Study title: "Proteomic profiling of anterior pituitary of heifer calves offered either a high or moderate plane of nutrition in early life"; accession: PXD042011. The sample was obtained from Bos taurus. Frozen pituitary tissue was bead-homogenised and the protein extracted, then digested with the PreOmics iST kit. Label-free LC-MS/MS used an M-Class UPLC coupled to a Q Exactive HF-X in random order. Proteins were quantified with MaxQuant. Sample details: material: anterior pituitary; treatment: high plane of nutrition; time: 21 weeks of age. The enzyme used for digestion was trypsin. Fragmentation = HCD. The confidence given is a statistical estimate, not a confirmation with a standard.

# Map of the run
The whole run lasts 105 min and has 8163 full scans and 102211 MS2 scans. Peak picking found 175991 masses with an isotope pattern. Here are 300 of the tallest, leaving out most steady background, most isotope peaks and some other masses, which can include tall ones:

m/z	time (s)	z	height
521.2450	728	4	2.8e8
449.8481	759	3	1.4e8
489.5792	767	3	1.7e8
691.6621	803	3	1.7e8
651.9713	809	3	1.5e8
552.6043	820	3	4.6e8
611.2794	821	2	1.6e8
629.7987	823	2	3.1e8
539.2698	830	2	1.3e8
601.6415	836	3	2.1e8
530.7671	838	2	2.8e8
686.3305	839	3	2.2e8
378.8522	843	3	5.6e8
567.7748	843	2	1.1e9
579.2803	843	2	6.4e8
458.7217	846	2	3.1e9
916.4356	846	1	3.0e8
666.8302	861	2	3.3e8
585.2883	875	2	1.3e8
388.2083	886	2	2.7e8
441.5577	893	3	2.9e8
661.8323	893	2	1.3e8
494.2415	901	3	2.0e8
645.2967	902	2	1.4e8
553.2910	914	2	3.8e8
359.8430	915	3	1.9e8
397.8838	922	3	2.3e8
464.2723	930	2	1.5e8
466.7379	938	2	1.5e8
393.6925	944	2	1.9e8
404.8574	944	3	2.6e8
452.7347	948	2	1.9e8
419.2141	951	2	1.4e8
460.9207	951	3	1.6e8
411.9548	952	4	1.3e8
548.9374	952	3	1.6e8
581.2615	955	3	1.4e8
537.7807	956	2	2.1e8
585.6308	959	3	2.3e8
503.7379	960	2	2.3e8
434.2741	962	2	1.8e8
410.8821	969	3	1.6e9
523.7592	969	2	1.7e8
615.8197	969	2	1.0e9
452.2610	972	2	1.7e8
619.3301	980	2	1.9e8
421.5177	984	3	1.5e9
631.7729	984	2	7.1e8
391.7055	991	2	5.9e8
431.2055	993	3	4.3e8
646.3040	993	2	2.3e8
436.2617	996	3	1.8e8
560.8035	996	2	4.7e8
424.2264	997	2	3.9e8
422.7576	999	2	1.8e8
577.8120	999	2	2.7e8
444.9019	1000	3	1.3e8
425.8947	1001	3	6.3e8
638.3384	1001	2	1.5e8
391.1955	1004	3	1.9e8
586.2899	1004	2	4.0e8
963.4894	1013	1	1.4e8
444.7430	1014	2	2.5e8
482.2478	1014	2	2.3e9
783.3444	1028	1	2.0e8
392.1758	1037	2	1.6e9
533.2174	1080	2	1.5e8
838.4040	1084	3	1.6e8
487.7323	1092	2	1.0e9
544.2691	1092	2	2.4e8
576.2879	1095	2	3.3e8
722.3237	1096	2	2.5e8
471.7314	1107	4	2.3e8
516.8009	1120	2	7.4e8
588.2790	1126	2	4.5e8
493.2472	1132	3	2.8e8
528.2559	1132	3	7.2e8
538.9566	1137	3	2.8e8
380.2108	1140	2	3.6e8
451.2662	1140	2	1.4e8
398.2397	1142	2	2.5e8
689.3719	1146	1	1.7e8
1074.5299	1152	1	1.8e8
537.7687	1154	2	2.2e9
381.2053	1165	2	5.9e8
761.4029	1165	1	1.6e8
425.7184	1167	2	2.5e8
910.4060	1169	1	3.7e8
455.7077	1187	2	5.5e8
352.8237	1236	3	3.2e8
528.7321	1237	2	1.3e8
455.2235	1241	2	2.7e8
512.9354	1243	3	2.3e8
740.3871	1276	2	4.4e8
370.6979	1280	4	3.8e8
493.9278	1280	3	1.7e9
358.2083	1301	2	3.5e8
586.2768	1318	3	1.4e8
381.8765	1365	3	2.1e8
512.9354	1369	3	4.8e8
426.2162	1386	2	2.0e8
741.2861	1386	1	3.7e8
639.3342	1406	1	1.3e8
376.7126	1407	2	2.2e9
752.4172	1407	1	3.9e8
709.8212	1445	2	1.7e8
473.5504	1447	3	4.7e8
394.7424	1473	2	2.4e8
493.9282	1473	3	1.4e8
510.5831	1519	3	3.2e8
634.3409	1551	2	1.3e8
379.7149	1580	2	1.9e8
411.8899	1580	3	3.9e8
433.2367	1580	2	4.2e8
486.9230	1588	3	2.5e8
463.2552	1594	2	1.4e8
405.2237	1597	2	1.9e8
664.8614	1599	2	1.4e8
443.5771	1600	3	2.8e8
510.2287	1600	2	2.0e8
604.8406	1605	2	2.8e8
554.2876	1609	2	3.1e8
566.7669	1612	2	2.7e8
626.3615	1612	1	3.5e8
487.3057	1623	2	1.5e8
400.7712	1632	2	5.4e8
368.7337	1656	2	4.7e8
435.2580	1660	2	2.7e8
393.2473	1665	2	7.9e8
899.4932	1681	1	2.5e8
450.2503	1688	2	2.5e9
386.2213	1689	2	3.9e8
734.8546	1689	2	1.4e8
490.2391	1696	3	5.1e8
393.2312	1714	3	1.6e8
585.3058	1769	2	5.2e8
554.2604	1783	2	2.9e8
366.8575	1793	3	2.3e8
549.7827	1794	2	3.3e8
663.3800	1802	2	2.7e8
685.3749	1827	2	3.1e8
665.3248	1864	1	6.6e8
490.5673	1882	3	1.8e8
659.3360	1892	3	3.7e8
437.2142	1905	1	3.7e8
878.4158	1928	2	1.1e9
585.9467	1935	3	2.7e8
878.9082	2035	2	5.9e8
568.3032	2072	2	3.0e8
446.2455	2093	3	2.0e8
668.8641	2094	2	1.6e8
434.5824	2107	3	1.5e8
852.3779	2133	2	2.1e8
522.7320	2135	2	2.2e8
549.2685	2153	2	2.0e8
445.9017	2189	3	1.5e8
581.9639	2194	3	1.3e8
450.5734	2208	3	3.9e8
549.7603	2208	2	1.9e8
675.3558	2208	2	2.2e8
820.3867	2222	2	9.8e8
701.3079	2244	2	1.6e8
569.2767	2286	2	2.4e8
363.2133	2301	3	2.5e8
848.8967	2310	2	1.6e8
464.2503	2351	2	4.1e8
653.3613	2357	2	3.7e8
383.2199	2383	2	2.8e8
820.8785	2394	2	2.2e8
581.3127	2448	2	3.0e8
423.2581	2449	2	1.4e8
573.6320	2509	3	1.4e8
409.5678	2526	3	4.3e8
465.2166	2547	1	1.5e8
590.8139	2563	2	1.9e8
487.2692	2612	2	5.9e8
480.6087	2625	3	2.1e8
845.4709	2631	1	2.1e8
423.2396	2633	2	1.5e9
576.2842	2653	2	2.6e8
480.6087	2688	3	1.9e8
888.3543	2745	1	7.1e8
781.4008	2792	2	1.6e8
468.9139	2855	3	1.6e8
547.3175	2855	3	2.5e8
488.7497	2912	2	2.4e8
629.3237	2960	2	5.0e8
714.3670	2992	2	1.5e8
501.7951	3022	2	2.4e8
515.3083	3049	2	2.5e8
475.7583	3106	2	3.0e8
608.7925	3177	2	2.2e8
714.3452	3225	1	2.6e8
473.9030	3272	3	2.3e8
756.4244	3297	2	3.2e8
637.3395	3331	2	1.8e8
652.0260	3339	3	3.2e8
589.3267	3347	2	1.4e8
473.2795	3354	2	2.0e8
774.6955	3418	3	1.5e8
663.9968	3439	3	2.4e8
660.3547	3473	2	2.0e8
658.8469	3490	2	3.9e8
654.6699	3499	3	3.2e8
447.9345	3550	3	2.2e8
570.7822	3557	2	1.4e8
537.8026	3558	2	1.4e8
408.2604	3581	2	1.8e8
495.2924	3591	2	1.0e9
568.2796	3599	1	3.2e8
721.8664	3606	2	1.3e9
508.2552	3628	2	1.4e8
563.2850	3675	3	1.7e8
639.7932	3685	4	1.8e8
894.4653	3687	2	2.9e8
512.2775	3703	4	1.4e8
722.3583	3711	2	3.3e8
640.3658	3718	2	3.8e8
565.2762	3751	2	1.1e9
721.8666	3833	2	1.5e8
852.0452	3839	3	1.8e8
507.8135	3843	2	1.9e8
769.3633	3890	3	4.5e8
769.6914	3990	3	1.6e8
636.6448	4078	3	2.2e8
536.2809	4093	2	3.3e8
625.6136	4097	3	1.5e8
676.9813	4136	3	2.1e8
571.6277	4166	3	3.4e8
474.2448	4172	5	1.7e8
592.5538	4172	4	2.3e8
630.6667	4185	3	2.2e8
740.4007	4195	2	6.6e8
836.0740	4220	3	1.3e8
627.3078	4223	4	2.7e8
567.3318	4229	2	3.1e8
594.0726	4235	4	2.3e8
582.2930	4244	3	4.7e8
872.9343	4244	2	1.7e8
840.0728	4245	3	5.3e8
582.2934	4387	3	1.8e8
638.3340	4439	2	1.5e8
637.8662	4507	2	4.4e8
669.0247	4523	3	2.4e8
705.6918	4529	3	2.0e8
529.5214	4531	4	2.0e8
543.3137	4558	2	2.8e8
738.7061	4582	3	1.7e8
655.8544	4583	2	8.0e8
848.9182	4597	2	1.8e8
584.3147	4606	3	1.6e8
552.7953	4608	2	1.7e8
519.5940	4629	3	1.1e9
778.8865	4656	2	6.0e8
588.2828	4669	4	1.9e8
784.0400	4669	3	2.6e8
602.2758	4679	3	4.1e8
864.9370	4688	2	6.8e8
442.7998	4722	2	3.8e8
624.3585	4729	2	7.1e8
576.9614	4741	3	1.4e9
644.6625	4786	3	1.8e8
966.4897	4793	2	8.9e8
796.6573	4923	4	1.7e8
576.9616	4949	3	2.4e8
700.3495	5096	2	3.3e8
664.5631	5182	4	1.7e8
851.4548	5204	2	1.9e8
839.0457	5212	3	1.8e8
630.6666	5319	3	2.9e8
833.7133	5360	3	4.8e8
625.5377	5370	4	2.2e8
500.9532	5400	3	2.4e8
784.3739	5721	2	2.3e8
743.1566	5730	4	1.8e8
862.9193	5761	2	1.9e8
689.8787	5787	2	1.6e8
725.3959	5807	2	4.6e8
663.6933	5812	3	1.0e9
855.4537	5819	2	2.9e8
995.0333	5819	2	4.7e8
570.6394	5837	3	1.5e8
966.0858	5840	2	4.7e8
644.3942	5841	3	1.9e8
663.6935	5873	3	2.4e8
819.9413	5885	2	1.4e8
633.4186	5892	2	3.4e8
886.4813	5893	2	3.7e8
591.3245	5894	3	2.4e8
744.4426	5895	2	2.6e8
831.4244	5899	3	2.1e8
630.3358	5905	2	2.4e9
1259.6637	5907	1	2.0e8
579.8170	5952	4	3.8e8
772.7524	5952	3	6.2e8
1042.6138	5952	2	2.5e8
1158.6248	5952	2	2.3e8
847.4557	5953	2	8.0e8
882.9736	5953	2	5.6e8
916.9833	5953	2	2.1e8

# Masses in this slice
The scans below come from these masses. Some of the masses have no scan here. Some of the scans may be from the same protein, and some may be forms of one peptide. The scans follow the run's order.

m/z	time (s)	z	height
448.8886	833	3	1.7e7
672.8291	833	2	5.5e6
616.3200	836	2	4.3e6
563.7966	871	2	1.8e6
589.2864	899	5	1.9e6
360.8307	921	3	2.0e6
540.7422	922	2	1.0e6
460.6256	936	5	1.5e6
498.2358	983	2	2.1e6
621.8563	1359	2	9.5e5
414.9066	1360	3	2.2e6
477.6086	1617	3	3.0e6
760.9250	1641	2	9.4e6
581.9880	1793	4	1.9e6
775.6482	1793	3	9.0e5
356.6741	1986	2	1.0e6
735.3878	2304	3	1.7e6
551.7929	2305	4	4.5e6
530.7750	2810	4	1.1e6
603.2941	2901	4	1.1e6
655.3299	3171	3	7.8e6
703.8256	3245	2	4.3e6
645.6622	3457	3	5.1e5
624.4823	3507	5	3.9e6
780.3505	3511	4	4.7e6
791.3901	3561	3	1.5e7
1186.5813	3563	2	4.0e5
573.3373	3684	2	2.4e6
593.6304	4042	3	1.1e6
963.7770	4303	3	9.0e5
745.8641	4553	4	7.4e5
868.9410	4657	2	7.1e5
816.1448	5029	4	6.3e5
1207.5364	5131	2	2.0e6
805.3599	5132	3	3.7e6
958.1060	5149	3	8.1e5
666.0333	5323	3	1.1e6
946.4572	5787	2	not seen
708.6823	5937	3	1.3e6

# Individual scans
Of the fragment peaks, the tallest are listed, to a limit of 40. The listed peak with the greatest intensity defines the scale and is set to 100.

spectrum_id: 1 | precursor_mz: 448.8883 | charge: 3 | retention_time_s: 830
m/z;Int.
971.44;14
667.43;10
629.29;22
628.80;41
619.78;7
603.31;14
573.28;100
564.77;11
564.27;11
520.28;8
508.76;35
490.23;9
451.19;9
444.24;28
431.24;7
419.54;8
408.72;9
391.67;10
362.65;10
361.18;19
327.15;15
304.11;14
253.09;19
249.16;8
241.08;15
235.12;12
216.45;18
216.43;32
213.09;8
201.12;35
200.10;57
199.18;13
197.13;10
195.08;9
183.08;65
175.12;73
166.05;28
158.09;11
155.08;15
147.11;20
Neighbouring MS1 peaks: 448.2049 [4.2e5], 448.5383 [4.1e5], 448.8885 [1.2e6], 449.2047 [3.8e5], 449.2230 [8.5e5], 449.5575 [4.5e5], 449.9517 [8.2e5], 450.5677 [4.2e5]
Plausible peptides:
1. AQEEAGRLEADR | confident
Peak labels: 573.28 (y10++) | 175.12 (y1) | 183.08 (b2-NH3) | 200.10 (b2) | 628.80 (y11-NH3++) | 508.76 (y9++) | 444.24 (y8++) | 361.18 (y3) | 603.31 (y5) | 564.77 (y10-H2O++ 13C) | 564.27 (y10-H2O++) | 158.09 (y1-NH3) | 408.72 (y7++) | 490.23 (y4)

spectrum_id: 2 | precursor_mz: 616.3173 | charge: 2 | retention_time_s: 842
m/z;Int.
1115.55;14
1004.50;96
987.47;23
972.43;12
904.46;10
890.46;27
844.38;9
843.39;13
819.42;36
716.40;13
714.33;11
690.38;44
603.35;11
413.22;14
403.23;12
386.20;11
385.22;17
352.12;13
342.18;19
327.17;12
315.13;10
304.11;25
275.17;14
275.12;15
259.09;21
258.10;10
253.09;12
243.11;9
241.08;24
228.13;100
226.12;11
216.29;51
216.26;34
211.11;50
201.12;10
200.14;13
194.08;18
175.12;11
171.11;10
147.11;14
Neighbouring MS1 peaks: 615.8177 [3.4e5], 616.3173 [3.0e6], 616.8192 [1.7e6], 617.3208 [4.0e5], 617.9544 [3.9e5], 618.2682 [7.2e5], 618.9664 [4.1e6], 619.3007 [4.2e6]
Plausible peptides:
1. VQNAESSLQQK | confident
Peak labels: 228.13 (b2) | 1004.50 (y9) | 211.11 (b2-NH3) | 690.38 (y6) | 819.42 (y7) | 890.46 (y8) | 987.47 (y9-NH3) | 342.18 (b3) | 385.22 (y3-H2O) | 413.22 (b4) | 147.11 (y1) | 275.17 (y2) | 200.14 (a2) | 403.23 (y3) | 386.20 (y3-NH3) | 603.35 (y5) | 201.12 (SL internal) | 315.13 (NAE internal) | 243.11 (QN internal)

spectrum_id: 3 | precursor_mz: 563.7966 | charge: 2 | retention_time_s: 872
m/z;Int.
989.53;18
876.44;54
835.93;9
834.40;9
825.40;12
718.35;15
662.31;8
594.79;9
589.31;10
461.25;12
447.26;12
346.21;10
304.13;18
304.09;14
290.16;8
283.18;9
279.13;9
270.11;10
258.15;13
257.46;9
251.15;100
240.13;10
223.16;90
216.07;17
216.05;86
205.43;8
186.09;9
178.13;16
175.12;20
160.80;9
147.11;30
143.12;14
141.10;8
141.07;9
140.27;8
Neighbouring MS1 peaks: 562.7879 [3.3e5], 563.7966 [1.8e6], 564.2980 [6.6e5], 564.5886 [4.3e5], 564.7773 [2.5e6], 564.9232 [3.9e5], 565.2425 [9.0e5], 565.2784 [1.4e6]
Plausible peptides:
1. HLSAGDVTAQK | confident
Peak labels: 251.15 (b2) | 223.16 (a2) | 876.44 (y9) | 147.11 (y1) | 989.53 (y10) | 258.15 (y2-NH3) | 447.26 (y4) | 346.21 (y3)

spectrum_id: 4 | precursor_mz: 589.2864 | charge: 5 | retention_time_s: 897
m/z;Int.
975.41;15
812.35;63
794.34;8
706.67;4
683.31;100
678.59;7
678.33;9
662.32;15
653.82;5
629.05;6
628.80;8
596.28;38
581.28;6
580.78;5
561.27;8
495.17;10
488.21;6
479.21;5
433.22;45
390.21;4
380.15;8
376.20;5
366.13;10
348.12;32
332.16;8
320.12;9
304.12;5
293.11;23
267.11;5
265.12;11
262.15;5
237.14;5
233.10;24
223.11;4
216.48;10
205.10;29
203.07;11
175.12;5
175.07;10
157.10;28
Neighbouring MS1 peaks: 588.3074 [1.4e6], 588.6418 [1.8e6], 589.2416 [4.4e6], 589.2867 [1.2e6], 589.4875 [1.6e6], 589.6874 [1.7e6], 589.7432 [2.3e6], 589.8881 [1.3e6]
Plausible peptides:
1. TMVVHEKPDDLGRGGNEESTKTGNAGSR | probable
Peak labels: 205.10 (a2) | 233.10 (b2) | 662.32 (y7) | 561.27 (y6) | 332.16 (b3) | 175.12 (y1) | 262.15 (y2) | 706.67 (y21+++) | 390.21 (y4)
Likely co-fragmented peptide: DSYESYGNSR [z=2] - 203.07 (b2) | 366.13 (b3) | 376.20 (y3) | 433.22 (y4) | 495.17 (b4) | 596.28 (y5) | 683.31 (y6) | 812.35 (y7) | 975.41 (y8)

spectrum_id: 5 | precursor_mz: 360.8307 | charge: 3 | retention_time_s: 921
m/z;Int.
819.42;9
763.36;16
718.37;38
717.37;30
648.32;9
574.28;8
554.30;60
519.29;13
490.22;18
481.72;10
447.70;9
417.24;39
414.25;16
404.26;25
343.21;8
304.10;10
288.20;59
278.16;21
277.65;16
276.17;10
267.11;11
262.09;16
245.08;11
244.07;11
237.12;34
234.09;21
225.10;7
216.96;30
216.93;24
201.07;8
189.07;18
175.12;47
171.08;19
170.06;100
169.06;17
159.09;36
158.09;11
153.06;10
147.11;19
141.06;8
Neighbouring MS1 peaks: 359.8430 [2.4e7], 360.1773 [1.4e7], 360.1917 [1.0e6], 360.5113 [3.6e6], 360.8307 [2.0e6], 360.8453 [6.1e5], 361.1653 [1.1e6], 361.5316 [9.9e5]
Plausible peptides:
1. WMDEDTRK | probable
Peak labels: 159.09 (immonium W) | 404.26 (y3) | 147.11 (y1) | 763.36 (y6) | 519.29 (y4) | 648.32 (y5) | 447.70 (y7++)

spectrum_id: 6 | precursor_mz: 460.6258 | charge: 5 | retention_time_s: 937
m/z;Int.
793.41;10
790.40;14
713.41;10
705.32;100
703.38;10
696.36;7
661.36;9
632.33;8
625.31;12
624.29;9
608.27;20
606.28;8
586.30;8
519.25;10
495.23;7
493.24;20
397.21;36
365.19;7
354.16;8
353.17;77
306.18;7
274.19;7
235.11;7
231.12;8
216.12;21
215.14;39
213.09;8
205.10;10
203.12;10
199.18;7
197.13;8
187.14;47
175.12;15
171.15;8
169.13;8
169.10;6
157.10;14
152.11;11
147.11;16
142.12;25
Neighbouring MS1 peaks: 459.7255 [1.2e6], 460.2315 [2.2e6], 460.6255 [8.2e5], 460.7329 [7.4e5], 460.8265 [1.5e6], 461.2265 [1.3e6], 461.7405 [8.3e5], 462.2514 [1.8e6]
Plausible peptides:
1. TMVVHEKPDDLGRGGNEESTK | possible
Peak labels: 147.11 (y1) | 519.25 (b9++) | 205.10 (a2) | 354.16 (y6++)

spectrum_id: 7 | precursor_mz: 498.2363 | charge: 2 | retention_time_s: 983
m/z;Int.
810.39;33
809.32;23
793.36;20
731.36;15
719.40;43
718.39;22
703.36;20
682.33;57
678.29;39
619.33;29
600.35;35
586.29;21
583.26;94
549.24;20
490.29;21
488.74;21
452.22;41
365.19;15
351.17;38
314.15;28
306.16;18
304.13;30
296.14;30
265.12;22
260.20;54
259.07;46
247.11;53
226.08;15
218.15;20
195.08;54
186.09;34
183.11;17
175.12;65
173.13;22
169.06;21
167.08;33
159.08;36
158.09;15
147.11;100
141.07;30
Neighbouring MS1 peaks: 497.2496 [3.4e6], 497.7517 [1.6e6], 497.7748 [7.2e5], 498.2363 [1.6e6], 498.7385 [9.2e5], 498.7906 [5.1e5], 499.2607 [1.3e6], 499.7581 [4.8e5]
Plausible peptides:
1. ANQVMSSMK | confident
Peak labels: 147.11 (y1) | 583.26 (y5) | 682.33 (y6) | 452.22 (y4) | 186.09 (b2) | 810.39 (y7) | 296.14 (b3-H2O) | 314.15 (b3) | 169.06 (b2-NH3) | 793.36 (y7-NH3) | 158.09 (a2) | 365.19 (y3)

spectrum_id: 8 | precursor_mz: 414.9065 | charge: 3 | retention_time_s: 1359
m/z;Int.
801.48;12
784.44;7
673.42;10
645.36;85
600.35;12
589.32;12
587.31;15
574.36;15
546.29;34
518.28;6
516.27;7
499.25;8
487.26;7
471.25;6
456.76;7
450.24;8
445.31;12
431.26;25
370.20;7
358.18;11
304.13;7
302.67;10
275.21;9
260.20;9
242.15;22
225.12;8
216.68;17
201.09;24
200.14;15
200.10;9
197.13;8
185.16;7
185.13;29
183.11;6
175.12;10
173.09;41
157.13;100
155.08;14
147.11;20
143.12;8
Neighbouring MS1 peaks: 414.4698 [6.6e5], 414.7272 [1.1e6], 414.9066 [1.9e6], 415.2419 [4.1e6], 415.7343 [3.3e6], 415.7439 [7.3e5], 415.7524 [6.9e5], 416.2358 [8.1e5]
Plausible peptides:
1. AELQQVEGLKK | confident
Peak labels: 173.09 (a2) | 201.09 (b2) | 147.11 (y1) | 574.36 (y5) | 801.48 (y7) | 445.31 (y4) | 673.42 (y6) | 275.21 (y2) | 499.25 (ELQQ internal) | 456.76 (y8-NH3++)

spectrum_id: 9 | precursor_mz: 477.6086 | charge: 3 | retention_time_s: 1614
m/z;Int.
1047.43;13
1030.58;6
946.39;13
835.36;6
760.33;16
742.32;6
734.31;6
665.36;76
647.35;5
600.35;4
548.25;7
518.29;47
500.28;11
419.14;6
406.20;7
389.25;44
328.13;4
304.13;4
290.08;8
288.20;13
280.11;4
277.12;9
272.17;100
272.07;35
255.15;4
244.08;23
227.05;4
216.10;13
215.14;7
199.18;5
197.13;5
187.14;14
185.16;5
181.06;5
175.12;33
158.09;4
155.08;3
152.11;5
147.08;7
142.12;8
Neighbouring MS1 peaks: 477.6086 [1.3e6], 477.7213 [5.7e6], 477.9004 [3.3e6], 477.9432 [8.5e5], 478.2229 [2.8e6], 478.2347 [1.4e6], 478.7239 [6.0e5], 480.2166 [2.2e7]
Plausible peptides:
1. KSGKPGPFLLSGSR | possible
Peak labels: 175.12 (y1) | 406.20 (y4) | 1030.58 (y10) | 255.15 (b3-H2O) | 158.09 (y1-NH3)

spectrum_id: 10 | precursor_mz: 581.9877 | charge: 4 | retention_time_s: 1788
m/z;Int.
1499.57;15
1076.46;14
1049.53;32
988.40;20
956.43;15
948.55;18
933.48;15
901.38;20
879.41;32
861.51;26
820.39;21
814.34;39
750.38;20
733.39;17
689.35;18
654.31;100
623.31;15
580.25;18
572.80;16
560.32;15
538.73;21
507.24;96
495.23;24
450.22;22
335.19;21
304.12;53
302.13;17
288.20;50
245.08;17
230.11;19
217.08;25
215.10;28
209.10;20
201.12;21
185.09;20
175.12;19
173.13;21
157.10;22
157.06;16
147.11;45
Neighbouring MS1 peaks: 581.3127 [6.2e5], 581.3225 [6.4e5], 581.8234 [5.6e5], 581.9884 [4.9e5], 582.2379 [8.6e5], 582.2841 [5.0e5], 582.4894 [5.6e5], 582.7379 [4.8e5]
Plausible peptides:
1. DELHHSGWNTC(+57.02)SSC(+57.02)FGDSTK | confident
Peak labels: 654.31 (y6) | 507.24 (y5) | 147.11 (y1) | 814.34 (y7) | 217.08 (a2) | 450.22 (y4) | 538.73 (b9++) | 335.19 (y3) | 988.40 (y9) | 901.38 (y8) | 580.25 (b10-H2O++) | 245.08 (b2) | 1076.46 (b9)

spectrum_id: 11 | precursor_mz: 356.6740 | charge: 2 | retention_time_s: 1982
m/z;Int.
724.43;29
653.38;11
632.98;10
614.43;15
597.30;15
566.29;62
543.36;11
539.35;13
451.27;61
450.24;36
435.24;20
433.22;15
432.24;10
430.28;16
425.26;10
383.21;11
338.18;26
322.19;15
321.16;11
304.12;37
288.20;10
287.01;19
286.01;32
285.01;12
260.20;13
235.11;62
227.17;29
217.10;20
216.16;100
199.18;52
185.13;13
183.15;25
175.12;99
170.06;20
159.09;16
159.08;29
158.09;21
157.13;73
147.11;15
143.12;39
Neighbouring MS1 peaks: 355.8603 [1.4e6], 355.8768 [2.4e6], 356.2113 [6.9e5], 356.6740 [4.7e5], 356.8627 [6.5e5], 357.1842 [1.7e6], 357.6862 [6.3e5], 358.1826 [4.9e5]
Plausible peptides: unidentified

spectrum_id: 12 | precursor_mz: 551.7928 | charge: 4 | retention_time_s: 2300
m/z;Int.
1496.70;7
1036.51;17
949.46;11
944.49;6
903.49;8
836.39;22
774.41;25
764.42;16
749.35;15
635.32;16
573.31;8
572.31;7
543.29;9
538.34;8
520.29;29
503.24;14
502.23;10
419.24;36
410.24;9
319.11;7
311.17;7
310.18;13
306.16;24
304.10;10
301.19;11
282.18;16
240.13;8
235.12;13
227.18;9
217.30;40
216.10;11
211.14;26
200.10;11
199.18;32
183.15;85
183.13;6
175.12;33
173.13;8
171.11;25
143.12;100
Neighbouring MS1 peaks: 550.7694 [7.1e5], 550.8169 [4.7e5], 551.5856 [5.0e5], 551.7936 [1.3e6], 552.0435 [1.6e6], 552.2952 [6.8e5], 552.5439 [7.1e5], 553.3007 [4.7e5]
Plausible peptides:
1. AVPIAQKPEPHSLSNDTLMR | confident
Peak labels: 143.12 (a2) | 183.15 (PI-CO internal) | 419.24 (y3) | 175.12 (y1) | 520.29 (y4) | 211.14 (PI internal) | 171.11 (b2) | 306.16 (y2) | 836.39 (y7) | 1036.51 (y9) | 282.18 (PIA internal) | 635.32 (y5) | 749.35 (y6) | 235.12 (PH internal) | 949.46 (y8) | 200.10 (AQ internal) | 410.24 (PIAQ internal) | 538.34 (PIAQK internal) | 1496.70 (y13)

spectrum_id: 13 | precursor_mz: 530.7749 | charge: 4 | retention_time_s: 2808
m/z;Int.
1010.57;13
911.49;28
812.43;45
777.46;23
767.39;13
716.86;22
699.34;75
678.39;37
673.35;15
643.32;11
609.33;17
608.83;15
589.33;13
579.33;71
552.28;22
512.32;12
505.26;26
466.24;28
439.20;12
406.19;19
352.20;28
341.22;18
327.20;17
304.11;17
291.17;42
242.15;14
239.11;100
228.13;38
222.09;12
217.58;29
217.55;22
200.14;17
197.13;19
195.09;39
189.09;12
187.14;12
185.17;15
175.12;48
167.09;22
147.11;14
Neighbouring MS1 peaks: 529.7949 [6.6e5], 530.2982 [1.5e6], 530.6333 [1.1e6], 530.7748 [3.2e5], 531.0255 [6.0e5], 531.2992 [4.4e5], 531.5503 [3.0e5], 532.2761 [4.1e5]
Plausible peptides:
1. QLMTLTSELSQARDENKR | probable
Peak labels: 175.12 (y1) | 716.86 (y12++) | 552.28 (y9++) | 609.33 (y10++ 13C) | 673.35 (y11++) | 608.83 (y10++) | 242.15 (b2) | 767.39 (y13++) | 643.32 (y5-H2O)

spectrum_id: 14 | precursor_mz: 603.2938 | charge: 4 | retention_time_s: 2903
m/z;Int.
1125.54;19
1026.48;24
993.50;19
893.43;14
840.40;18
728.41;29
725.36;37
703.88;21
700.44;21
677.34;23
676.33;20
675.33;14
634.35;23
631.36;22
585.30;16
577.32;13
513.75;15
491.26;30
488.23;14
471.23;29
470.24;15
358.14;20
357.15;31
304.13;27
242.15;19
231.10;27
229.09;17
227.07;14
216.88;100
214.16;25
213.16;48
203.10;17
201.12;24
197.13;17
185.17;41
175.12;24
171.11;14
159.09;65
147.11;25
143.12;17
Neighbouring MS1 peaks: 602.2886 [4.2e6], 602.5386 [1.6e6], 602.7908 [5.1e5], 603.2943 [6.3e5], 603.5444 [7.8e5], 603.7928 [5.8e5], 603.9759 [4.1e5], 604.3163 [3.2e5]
Plausible peptides:
1. NNQITTEDGAQIVWYHAANHK | probable
Peak labels: 159.09 (immonium W) | 357.15 (b3) | 147.11 (y1) | 1026.48 (y8) | 677.34 (y6) | 1125.54 (y9) | 840.40 (y7) | 229.09 (b2) | 470.24 (b4) | 513.75 (y8++) | 675.33 (y11-NH3++)

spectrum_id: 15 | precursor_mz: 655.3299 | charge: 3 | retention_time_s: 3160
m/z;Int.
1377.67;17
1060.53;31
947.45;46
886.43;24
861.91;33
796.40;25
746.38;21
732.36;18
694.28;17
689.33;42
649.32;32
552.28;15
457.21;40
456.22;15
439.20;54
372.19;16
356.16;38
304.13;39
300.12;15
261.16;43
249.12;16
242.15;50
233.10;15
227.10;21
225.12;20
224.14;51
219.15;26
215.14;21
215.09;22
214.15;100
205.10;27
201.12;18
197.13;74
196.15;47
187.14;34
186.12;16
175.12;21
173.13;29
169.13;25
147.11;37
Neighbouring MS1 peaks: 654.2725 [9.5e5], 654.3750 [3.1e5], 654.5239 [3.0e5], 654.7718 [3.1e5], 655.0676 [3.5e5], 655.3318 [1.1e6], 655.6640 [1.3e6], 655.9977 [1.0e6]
Plausible peptides:
1. QLMTLTSELSQARDENK | confident
Peak labels: 214.15 (a2) | 197.13 (TL-H2O internal) | 224.14 (b2-H2O) | 242.15 (b2) | 947.45 (y8) | 261.16 (y2) | 689.33 (y12++) | 457.21 (b4-NH3) | 356.16 (b3-NH3) | 147.11 (y1) | 187.14 (TL-CO internal) | 861.91 (y15++) | 649.32 (p-H2O+++) | 1060.53 (y9) | 173.13 (LS-CO internal) | 205.10 (MT-CO internal) | 796.40 (y14++) | 886.43 (b8-H2O) | 215.09 (MT-H2O internal) | 215.14 (TL internal) | 225.12 (b2-NH3) | 201.12 (LS internal) | 732.36 (y6) | 1377.67 (y12) | 372.19 (y3-H2O) | 456.22 (b4-H2O) | 233.10 (MT internal)

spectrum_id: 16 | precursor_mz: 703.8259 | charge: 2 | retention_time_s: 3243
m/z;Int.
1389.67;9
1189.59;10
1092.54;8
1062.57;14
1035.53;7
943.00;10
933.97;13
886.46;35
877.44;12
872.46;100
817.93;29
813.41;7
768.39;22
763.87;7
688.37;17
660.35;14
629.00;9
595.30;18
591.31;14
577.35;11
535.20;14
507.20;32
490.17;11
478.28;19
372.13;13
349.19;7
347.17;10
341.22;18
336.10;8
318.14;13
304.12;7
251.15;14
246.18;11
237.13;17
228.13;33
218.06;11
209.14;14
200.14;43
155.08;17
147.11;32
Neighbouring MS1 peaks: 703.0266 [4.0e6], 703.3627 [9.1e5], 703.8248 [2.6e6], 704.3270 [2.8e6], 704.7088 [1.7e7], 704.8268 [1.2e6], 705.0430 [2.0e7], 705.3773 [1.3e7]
Plausible peptides:
1. C(+57.02)GPGYPSPLEAMK | confident
Peak labels: 872.46 (y8) | 147.11 (y1) | 507.20 (a5) | 595.30 (y11++) | 688.37 (y6) | 535.20 (b5) | 372.13 (b4) | 318.14 (PGY internal) | 218.06 (b2) | 1189.59 (y11) | 1092.54 (y10) | 349.19 (y3)

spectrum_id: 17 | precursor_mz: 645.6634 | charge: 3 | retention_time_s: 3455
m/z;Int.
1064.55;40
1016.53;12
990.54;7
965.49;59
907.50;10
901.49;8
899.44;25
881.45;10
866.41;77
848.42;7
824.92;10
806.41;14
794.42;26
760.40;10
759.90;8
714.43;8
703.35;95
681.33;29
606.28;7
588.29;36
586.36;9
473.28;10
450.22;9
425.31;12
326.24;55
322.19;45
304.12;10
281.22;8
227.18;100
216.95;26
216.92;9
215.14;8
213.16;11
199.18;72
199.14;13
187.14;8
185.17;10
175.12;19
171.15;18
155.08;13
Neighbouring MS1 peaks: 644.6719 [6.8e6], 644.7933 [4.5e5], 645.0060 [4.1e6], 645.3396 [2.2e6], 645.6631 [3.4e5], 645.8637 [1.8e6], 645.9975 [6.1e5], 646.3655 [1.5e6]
Plausible peptides:
1. RVFYDILEPQNHEFK | probable
Peak labels: 681.33 (b5) | 794.42 (b6) | 899.44 (y7) | 907.50 (b7) | 450.22 (y7++)

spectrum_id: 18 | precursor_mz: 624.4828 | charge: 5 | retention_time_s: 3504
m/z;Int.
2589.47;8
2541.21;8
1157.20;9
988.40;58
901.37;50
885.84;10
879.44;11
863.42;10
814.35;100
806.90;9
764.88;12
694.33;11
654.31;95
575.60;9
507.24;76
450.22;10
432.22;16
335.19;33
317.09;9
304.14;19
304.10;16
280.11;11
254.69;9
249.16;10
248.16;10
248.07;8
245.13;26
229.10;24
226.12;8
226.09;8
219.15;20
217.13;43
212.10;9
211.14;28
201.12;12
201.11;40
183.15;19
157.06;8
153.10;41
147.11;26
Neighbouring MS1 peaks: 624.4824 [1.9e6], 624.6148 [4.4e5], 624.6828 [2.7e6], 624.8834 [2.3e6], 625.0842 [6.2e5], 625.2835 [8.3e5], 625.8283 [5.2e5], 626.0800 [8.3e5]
Against scan 10, the neutral mass is about 793.46 Da heavier. Recurring here: scan 10's y1, y3, y4, y5, y6, y7, y8 and y9.
Plausible peptides:
1. LPMPNLKDELHHSGWNTC(+57.02)SSC(+57.02)FGDSTK | probable
Peak labels: 814.35 (y7) | 654.31 (y6) | 507.24 (y5) | 988.40 (y9) | 901.37 (y8) | 201.11 (PM-CO internal) | 335.19 (y3) | 211.14 (b2) | 147.11 (y1) | 229.10 (PM internal) | 183.15 (a2) | 450.22 (y4) | 248.16 (y2) | 212.10 (PN internal) | 248.07 (C(+57.02)S internal)

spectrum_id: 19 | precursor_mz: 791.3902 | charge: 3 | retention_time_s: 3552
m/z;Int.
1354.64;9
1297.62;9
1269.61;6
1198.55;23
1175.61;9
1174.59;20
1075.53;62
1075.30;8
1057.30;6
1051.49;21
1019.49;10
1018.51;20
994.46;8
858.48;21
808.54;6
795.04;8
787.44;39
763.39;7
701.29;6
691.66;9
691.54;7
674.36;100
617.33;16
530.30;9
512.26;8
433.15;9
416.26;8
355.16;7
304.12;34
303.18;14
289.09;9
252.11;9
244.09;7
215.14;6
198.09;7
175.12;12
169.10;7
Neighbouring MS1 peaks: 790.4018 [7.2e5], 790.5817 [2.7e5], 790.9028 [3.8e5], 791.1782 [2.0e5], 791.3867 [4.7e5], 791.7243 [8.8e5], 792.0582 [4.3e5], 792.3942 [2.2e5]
Plausible peptides:
1. FLHNPAADQGFVGC(+57.02)ALGSNIQR | confident
Peak labels: 674.36 (y6) | 1075.53 (y10) | 787.44 (y7) | 1198.55 (b11) | 1051.49 (b10) | 858.48 (y8) | 1018.51 (y9) | 1174.59 (y11) | 617.33 (y5) | 303.18 (y2) | 175.12 (y1) | 289.09 (GC(+57.02)A internal) | 530.30 (y4) | 252.11 (HN internal) | 1297.62 (b12) | 1354.64 (b13) | 512.26 (b4) | 994.46 (b9) | 416.26 (y3) | 244.09 (DQ internal) | 169.10 (PA internal)

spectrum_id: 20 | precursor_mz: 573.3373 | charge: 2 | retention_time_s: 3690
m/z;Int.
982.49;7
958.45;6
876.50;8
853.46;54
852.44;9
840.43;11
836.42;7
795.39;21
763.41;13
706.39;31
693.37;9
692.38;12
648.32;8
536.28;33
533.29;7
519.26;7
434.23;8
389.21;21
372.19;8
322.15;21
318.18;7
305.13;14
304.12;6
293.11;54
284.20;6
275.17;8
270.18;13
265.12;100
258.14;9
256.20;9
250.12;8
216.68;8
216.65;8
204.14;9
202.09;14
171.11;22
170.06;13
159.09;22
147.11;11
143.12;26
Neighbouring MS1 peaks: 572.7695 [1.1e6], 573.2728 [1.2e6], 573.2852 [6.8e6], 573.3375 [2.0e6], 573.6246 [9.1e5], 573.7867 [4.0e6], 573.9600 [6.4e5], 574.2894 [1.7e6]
Plausible peptides:
1. AVVLAGFGGLNK | confident
Peak labels: 143.12 (a2) | 171.11 (b2) | 763.41 (y8) | 270.18 (b3) | 692.38 (y7) | 147.11 (y1) | 876.50 (y9) | 318.18 (y6++)

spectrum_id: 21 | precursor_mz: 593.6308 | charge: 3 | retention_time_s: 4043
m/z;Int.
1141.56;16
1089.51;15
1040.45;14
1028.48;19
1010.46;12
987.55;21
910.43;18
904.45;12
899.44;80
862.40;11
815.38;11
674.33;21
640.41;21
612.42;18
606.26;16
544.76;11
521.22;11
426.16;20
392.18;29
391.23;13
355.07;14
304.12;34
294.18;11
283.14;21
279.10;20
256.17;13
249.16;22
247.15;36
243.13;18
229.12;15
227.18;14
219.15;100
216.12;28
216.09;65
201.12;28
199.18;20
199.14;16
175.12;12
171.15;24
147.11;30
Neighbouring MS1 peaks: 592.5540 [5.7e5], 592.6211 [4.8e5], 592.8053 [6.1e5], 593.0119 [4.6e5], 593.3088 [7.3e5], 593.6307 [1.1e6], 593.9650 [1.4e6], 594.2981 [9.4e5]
Plausible peptides:
1. VFYDILEPQNHEFK | confident
Peak labels: 219.15 (a2) | 899.44 (y7) | 247.15 (b2) | 147.11 (y1) | 392.18 (YDI internal) | 674.33 (y5) | 426.16 (FYD internal) | 1028.48 (y8) | 1141.56 (y9) | 1010.46 (y8-H2O) | 294.18 (y2)

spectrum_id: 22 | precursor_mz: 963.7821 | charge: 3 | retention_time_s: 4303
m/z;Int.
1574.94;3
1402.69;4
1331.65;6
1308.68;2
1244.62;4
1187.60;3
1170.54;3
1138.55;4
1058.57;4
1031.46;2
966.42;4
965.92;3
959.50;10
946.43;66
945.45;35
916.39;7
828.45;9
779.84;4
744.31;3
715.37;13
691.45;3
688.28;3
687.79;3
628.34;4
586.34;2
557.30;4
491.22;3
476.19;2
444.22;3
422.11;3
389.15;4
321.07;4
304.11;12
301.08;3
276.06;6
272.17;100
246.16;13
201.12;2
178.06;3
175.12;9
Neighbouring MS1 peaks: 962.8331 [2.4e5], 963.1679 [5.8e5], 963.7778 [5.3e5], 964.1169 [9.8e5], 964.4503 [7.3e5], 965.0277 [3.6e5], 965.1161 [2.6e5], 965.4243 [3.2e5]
Plausible peptides:
1. C(+57.02)DLSYLHTSHC(+57.02)LASGEVMISALGDPR | confident
Peak labels: 272.17 (y2) | 715.37 (y7) | 959.50 (y9) | 828.45 (y8) | 175.12 (y1) | 916.39 (b16++) | 276.06 (b2) | 1331.65 (y13) | 966.42 (b17++ 13C) | 628.34 (y6) | 1058.57 (y10) | 779.84 (b13++) | 557.30 (y5) | 389.15 (b3) | 1402.69 (y14) | 1244.62 (y12) | 965.92 (b17++) | 444.22 (y4) | 744.31 (b12++) | 1187.60 (y11) | 687.79 (b11++) | 201.12 (LS internal) | 476.19 (b4)

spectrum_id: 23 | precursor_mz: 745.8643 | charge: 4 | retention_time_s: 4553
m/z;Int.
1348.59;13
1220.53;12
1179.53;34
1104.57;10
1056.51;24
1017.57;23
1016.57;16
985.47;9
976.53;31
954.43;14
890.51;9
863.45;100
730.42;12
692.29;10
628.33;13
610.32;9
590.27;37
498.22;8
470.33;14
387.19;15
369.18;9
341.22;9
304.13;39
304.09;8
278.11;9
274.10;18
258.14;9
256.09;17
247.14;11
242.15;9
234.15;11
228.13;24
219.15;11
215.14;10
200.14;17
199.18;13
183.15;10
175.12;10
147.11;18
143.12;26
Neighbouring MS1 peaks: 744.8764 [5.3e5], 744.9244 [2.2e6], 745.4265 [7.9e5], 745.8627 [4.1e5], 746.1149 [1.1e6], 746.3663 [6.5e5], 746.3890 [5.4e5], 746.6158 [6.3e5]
Plausible peptides:
1. KPPTMSIDDAYELLNLPQGQGPHDESK | probable
Peak labels: 590.27 (y11++) | 1179.53 (y11) | 1056.51 (b10) | 147.11 (y1) | 954.43 (y9) | 234.15 (y2) | 985.47 (b9) | 341.22 (LLN internal)
Likely co-fragmented peptide: GSELQLPFQAC(+57.02)LK [z=2] - 274.10 (b3) | 387.19 (b4) | 628.33 (b6) | 863.45 (y7) | 976.53 (y8)

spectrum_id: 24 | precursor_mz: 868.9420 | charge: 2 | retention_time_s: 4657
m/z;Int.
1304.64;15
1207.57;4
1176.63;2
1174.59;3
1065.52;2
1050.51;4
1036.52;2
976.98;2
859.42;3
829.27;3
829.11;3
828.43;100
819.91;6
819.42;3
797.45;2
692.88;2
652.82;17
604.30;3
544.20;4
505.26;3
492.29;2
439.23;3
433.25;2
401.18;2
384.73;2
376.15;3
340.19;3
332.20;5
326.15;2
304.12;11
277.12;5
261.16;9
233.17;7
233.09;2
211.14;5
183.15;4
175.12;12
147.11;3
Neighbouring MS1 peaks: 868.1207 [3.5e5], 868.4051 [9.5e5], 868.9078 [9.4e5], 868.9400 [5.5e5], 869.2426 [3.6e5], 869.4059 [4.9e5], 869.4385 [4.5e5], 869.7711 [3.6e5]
Plausible peptides:
1. FLATPPNGNFADAVFR | probable
Peak labels: 652.82 (y12++) | 1304.64 (y12) | 175.12 (y1) | 261.16 (b2) | 233.17 (a2) | 332.20 (b3) | 1207.57 (y11) | 604.30 (y11++) | 492.29 (y4) | 433.25 (b4)

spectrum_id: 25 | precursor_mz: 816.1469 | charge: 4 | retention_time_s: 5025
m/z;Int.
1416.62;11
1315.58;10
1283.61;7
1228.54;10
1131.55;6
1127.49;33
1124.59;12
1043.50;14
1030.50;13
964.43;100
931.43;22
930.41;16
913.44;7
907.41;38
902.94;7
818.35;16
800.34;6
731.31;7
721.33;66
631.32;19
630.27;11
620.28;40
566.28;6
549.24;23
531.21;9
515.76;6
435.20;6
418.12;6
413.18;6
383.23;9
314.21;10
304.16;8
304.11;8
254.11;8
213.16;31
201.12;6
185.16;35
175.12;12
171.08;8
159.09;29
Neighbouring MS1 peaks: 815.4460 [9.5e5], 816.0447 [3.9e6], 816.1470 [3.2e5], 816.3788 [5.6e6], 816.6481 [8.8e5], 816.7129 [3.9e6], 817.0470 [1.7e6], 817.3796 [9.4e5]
Plausible peptides:
1. RATLDEEDLVDSLSESDVYPNHLQVNFR | possible
Peak labels: 930.41 (b8) | 1043.50 (b9) | 175.12 (y1) | 1124.59 (y9) | 902.94 (y15++)
Likely co-fragmented peptide: LVTSPC(+57.02)C(+57.02)IVTSTYGWTANMER [z=3] - 213.16 (b2) | 304.16 (y2) | 314.21 (b3) | 435.20 (y3) | 549.24 (y4) | 620.28 (y5) | 721.33 (y6) | 818.35 (b7) | 907.41 (y7) | 931.43 (b8) | 964.43 (y8) | 1030.50 (b9) | 1127.49 (y9) | 1131.55 (b10) | 1228.54 (y10) | 1315.58 (y11) | 1416.62 (y12)

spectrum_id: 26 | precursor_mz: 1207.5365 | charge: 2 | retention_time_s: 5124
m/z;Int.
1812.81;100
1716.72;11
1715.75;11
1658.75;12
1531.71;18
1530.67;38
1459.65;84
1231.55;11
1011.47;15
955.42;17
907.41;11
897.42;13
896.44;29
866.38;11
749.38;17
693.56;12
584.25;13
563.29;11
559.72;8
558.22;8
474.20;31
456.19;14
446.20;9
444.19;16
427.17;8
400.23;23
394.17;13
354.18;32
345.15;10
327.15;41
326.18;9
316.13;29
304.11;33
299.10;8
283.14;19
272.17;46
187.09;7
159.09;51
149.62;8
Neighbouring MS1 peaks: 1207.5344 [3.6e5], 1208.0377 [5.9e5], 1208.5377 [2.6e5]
Plausible peptides:
1. GTWEQPGGAAPMGYDFWYQPR | confident
Peak labels: 1812.81 (y16) | 1459.65 (y11) | 159.09 (immonium W) | 272.17 (y2) | 327.15 (b3-H2O) | 1530.67 (y12) | 354.18 (PGGAA internal) | 474.20 (b4) | 316.13 (WE internal) | 896.44 (y6) | 400.23 (y3) | 283.14 (QPG internal) | 749.38 (y5) | 955.42 (b10) | 444.19 (WEQ internal) | 1011.47 (y7) | 456.19 (b4-H2O) | 584.25 (b5-H2O) | 1658.75 (y14) | 563.29 (y4) | 1715.75 (y15) | 1231.55 (y9) | 866.38 (b9-H2O) | 345.15 (b3) | 446.20 (a4)

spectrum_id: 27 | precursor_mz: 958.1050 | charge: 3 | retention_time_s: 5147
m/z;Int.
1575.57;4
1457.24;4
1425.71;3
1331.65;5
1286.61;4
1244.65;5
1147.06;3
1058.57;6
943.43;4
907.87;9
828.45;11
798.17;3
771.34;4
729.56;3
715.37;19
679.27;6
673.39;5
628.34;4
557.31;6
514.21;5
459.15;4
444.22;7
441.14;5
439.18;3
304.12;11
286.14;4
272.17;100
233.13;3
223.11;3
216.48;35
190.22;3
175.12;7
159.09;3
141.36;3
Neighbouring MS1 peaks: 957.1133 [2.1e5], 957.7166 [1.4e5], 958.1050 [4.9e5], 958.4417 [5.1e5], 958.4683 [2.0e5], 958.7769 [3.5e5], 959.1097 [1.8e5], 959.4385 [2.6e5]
Plausible peptides:
1. C(+39.99)DLSYLHTSHC(+57.02)LASGEVMISALGDPR | unlikely
Peak labels: 272.17 (y2) | 715.37 (y7) | 828.45 (y8) | 907.87 (b16++) | 175.12 (y1) | 444.22 (y4) | 1058.57 (y10) | 679.27 (b11++) | 557.31 (y5) | 441.14 (b4-H2O) | 1331.65 (y13) | 628.34 (y6) | 286.14 (GEV internal) | 459.15 (b4) | 771.34 (b13++)

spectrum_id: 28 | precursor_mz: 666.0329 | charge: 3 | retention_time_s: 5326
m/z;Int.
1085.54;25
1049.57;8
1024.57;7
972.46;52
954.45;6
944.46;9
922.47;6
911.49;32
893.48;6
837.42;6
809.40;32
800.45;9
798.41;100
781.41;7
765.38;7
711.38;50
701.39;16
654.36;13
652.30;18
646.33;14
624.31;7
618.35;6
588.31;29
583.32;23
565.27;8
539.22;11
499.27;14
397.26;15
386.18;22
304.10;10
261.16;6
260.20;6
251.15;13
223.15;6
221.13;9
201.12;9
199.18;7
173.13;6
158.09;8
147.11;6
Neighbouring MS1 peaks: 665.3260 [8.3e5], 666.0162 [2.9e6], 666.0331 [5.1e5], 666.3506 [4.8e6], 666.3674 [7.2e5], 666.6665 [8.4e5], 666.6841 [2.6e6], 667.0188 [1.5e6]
Plausible peptides:
1. LLGPPDTQGAVFVLGGEGLR | possible
Peak labels: 588.31 (y6) | 701.39 (y7) | 800.45 (y8) | 158.09 (y1-NH3) | 1049.57 (b11) | 199.18 (a2)

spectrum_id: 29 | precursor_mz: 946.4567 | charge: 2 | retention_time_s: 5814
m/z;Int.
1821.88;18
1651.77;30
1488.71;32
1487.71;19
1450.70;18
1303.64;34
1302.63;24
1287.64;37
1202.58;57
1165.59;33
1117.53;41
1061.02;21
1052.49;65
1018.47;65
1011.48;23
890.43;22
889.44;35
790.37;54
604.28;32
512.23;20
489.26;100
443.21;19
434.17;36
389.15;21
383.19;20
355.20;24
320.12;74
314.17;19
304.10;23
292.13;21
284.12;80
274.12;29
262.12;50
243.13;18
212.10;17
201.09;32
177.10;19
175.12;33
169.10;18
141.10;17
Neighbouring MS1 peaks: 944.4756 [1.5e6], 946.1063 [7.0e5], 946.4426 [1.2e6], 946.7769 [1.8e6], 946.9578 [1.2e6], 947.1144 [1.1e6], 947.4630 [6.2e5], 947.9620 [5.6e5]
Plausible peptides:
1. AGLYGQHLYVWDWQR | probable
Peak labels: 489.26 (y3) | 1052.49 (y7) | 790.37 (y5) | 889.44 (y6) | 1303.64 (y9 13C) | 1165.59 (y8) | 175.12 (y1) | 1488.71 (y11 13C) | 604.28 (y4) | 1302.63 (y9) | 1487.71 (y11)

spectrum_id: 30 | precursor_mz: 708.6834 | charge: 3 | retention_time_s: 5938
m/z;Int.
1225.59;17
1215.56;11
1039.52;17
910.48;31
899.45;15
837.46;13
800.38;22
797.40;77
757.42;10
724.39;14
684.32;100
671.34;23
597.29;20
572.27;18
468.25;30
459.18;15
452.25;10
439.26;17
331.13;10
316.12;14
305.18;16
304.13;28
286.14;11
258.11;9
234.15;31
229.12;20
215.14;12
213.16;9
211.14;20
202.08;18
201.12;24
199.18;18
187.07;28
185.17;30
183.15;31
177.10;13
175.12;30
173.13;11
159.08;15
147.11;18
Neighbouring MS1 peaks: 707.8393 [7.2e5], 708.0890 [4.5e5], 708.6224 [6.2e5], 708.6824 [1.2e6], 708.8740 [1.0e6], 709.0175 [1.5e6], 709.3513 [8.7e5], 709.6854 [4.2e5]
Plausible peptides:
1. NSEQIVEVGEELISEYASK | confident
Peak labels: 684.32 (y6) | 797.40 (y7) | 234.15 (y2) | 910.48 (y8) | 185.17 (IV-CO internal) | 468.25 (y4) | 187.07 (GE internal) | 201.12 (IS internal) | 671.34 (b6) | 800.38 (b7) | 597.29 (y5) | 229.12 (VE internal) | 202.08 (b2) | 147.11 (y1) | 572.27 (b5) | 1039.52 (y9) | 1225.59 (y11) | 305.18 (y3) | 159.08 (AS internal) | 459.18 (b4) | 899.45 (b8) | 316.12 (GEE internal) | 173.13 (IS-CO internal) | 286.14 (EVG internal) | 331.13 (b3) | 258.11 (EQ internal) | 213.16 (IV internal)

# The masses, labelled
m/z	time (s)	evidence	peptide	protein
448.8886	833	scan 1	AQEEAGRLEADR	EZR
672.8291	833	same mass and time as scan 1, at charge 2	AQEEAGRLEADR	EZR
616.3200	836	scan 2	VQNAESSLQQK	RUFY1
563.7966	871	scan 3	HLSAGDVTAQK	GALNT10
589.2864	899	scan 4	TMVVHEKPDDLGRGGNEESTKTGNAGSR	SOD1
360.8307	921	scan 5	WMDEDTRK	ECE1
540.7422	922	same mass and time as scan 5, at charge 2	WMDEDTRK	ECE1
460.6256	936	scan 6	TMVVHEKPDDLGRGGNEESTK (uncertain)	SOD1, if the peptide is right
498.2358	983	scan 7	ANQVMSSMK	RUFY1
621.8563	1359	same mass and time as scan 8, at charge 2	AELQQVEGLKK	RUFY1
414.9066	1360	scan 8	AELQQVEGLKK	RUFY1
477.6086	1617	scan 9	KSGKPGPFLLSGSR (uncertain)	PAFAH1B1, if the peptide is right
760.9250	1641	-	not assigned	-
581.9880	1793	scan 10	DELHHSGWNTC(+57.02)SSC(+57.02)FGDSTK	SELENBP1
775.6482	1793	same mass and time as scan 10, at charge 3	DELHHSGWNTC(+57.02)SSC(+57.02)FGDSTK	SELENBP1
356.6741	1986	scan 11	not assigned	-
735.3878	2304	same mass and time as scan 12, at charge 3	AVPIAQKPEPHSLSNDTLMR	DIABLO
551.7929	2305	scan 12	AVPIAQKPEPHSLSNDTLMR	DIABLO
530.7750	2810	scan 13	QLMTLTSELSQARDENKR	EZR
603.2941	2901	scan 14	NNQITTEDGAQIVWYHAANHK	FAM151B
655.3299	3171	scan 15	QLMTLTSELSQARDENK	EZR
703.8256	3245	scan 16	C(+57.02)GPGYPSPLEAMK	SELENBP1
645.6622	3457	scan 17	RVFYDILEPQNHEFK	FAM151B
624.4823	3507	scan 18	LPMPNLKDELHHSGWNTC(+57.02)SSC(+57.02)FGDSTK	SELENBP1
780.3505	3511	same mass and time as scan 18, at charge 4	LPMPNLKDELHHSGWNTC(+57.02)SSC(+57.02)FGDSTK	SELENBP1
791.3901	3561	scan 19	FLHNPAADQGFVGC(+57.02)ALGSNIQR	SELENBP1
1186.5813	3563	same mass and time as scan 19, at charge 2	FLHNPAADQGFVGC(+57.02)ALGSNIQR	SELENBP1
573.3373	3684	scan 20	AVVLAGFGGLNK	VAT1L
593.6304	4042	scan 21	VFYDILEPQNHEFK	FAM151B
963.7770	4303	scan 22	C(+57.02)DLSYLHTSHC(+57.02)LASGEVMISALGDPR	SELENBP1
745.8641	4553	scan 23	KPPTMSIDDAYELLNLPQGQGPHDESK	DNAJC13
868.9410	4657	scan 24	FLATPPNGNFADAVFR	DNAJC13
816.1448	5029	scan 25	RATLDEEDLVDSLSESDVYPNHLQVNFR (uncertain)	ECE1, if the peptide is right
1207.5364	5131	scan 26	GTWEQPGGAAPMGYDFWYQPR	SELENBP1
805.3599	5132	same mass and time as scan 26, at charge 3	GTWEQPGGAAPMGYDFWYQPR	SELENBP1
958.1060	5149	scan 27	C(+39.99)DLSYLHTSHC(+57.02)LASGEVMISALGDPR (only a guess)	SELENBP1, if the peptide is right
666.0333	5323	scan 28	LLGPPDTQGAVFVLGGEGLR (uncertain)	PDXP, if the peptide is right
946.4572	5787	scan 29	AGLYGQHLYVWDWQR	SELENBP1
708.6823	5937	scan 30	NSEQIVEVGEELISEYASK	EMC2

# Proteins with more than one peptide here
- Scans 1, 13 and 15: 3 peptides of Ezrin (EZR, P31976). These scans cover residues 382-393 and 525-542 of its 581 residues.
- Scans 2, 7 and 8: 3 peptides of RUN and FYVE domain-containing protein 1 (RUFY1, A0AAA9T405). These scans cover residues 452-462, 473-481 and 559-569 of its 691 residues.
- Scans 10, 16, 18, 19, 22, 26 and 29: 7 peptides of Methanethiol oxidase (SELENBP1, Q2KJ32). These scans cover residues 8-20, 63-89, 131-156, 175-195, 221-235 and 255-276 of its 472 residues. Scan 27 may belong here too.
- Scans 14, 17 and 21: 3 peptides of Family with sequence similarity 151 member B (FAM151B, A0A3Q1N8K4). These scans cover residues 22-42 and 266-280 of its 289 residues.
- Scans 23 and 24: 2 peptides of DnaJ heat shock protein family (Hsp40) member C13 (DNAJC13, A0AAA9SZH0). These scans cover residues 420-435 and 1352-1378 of its 2302 residues.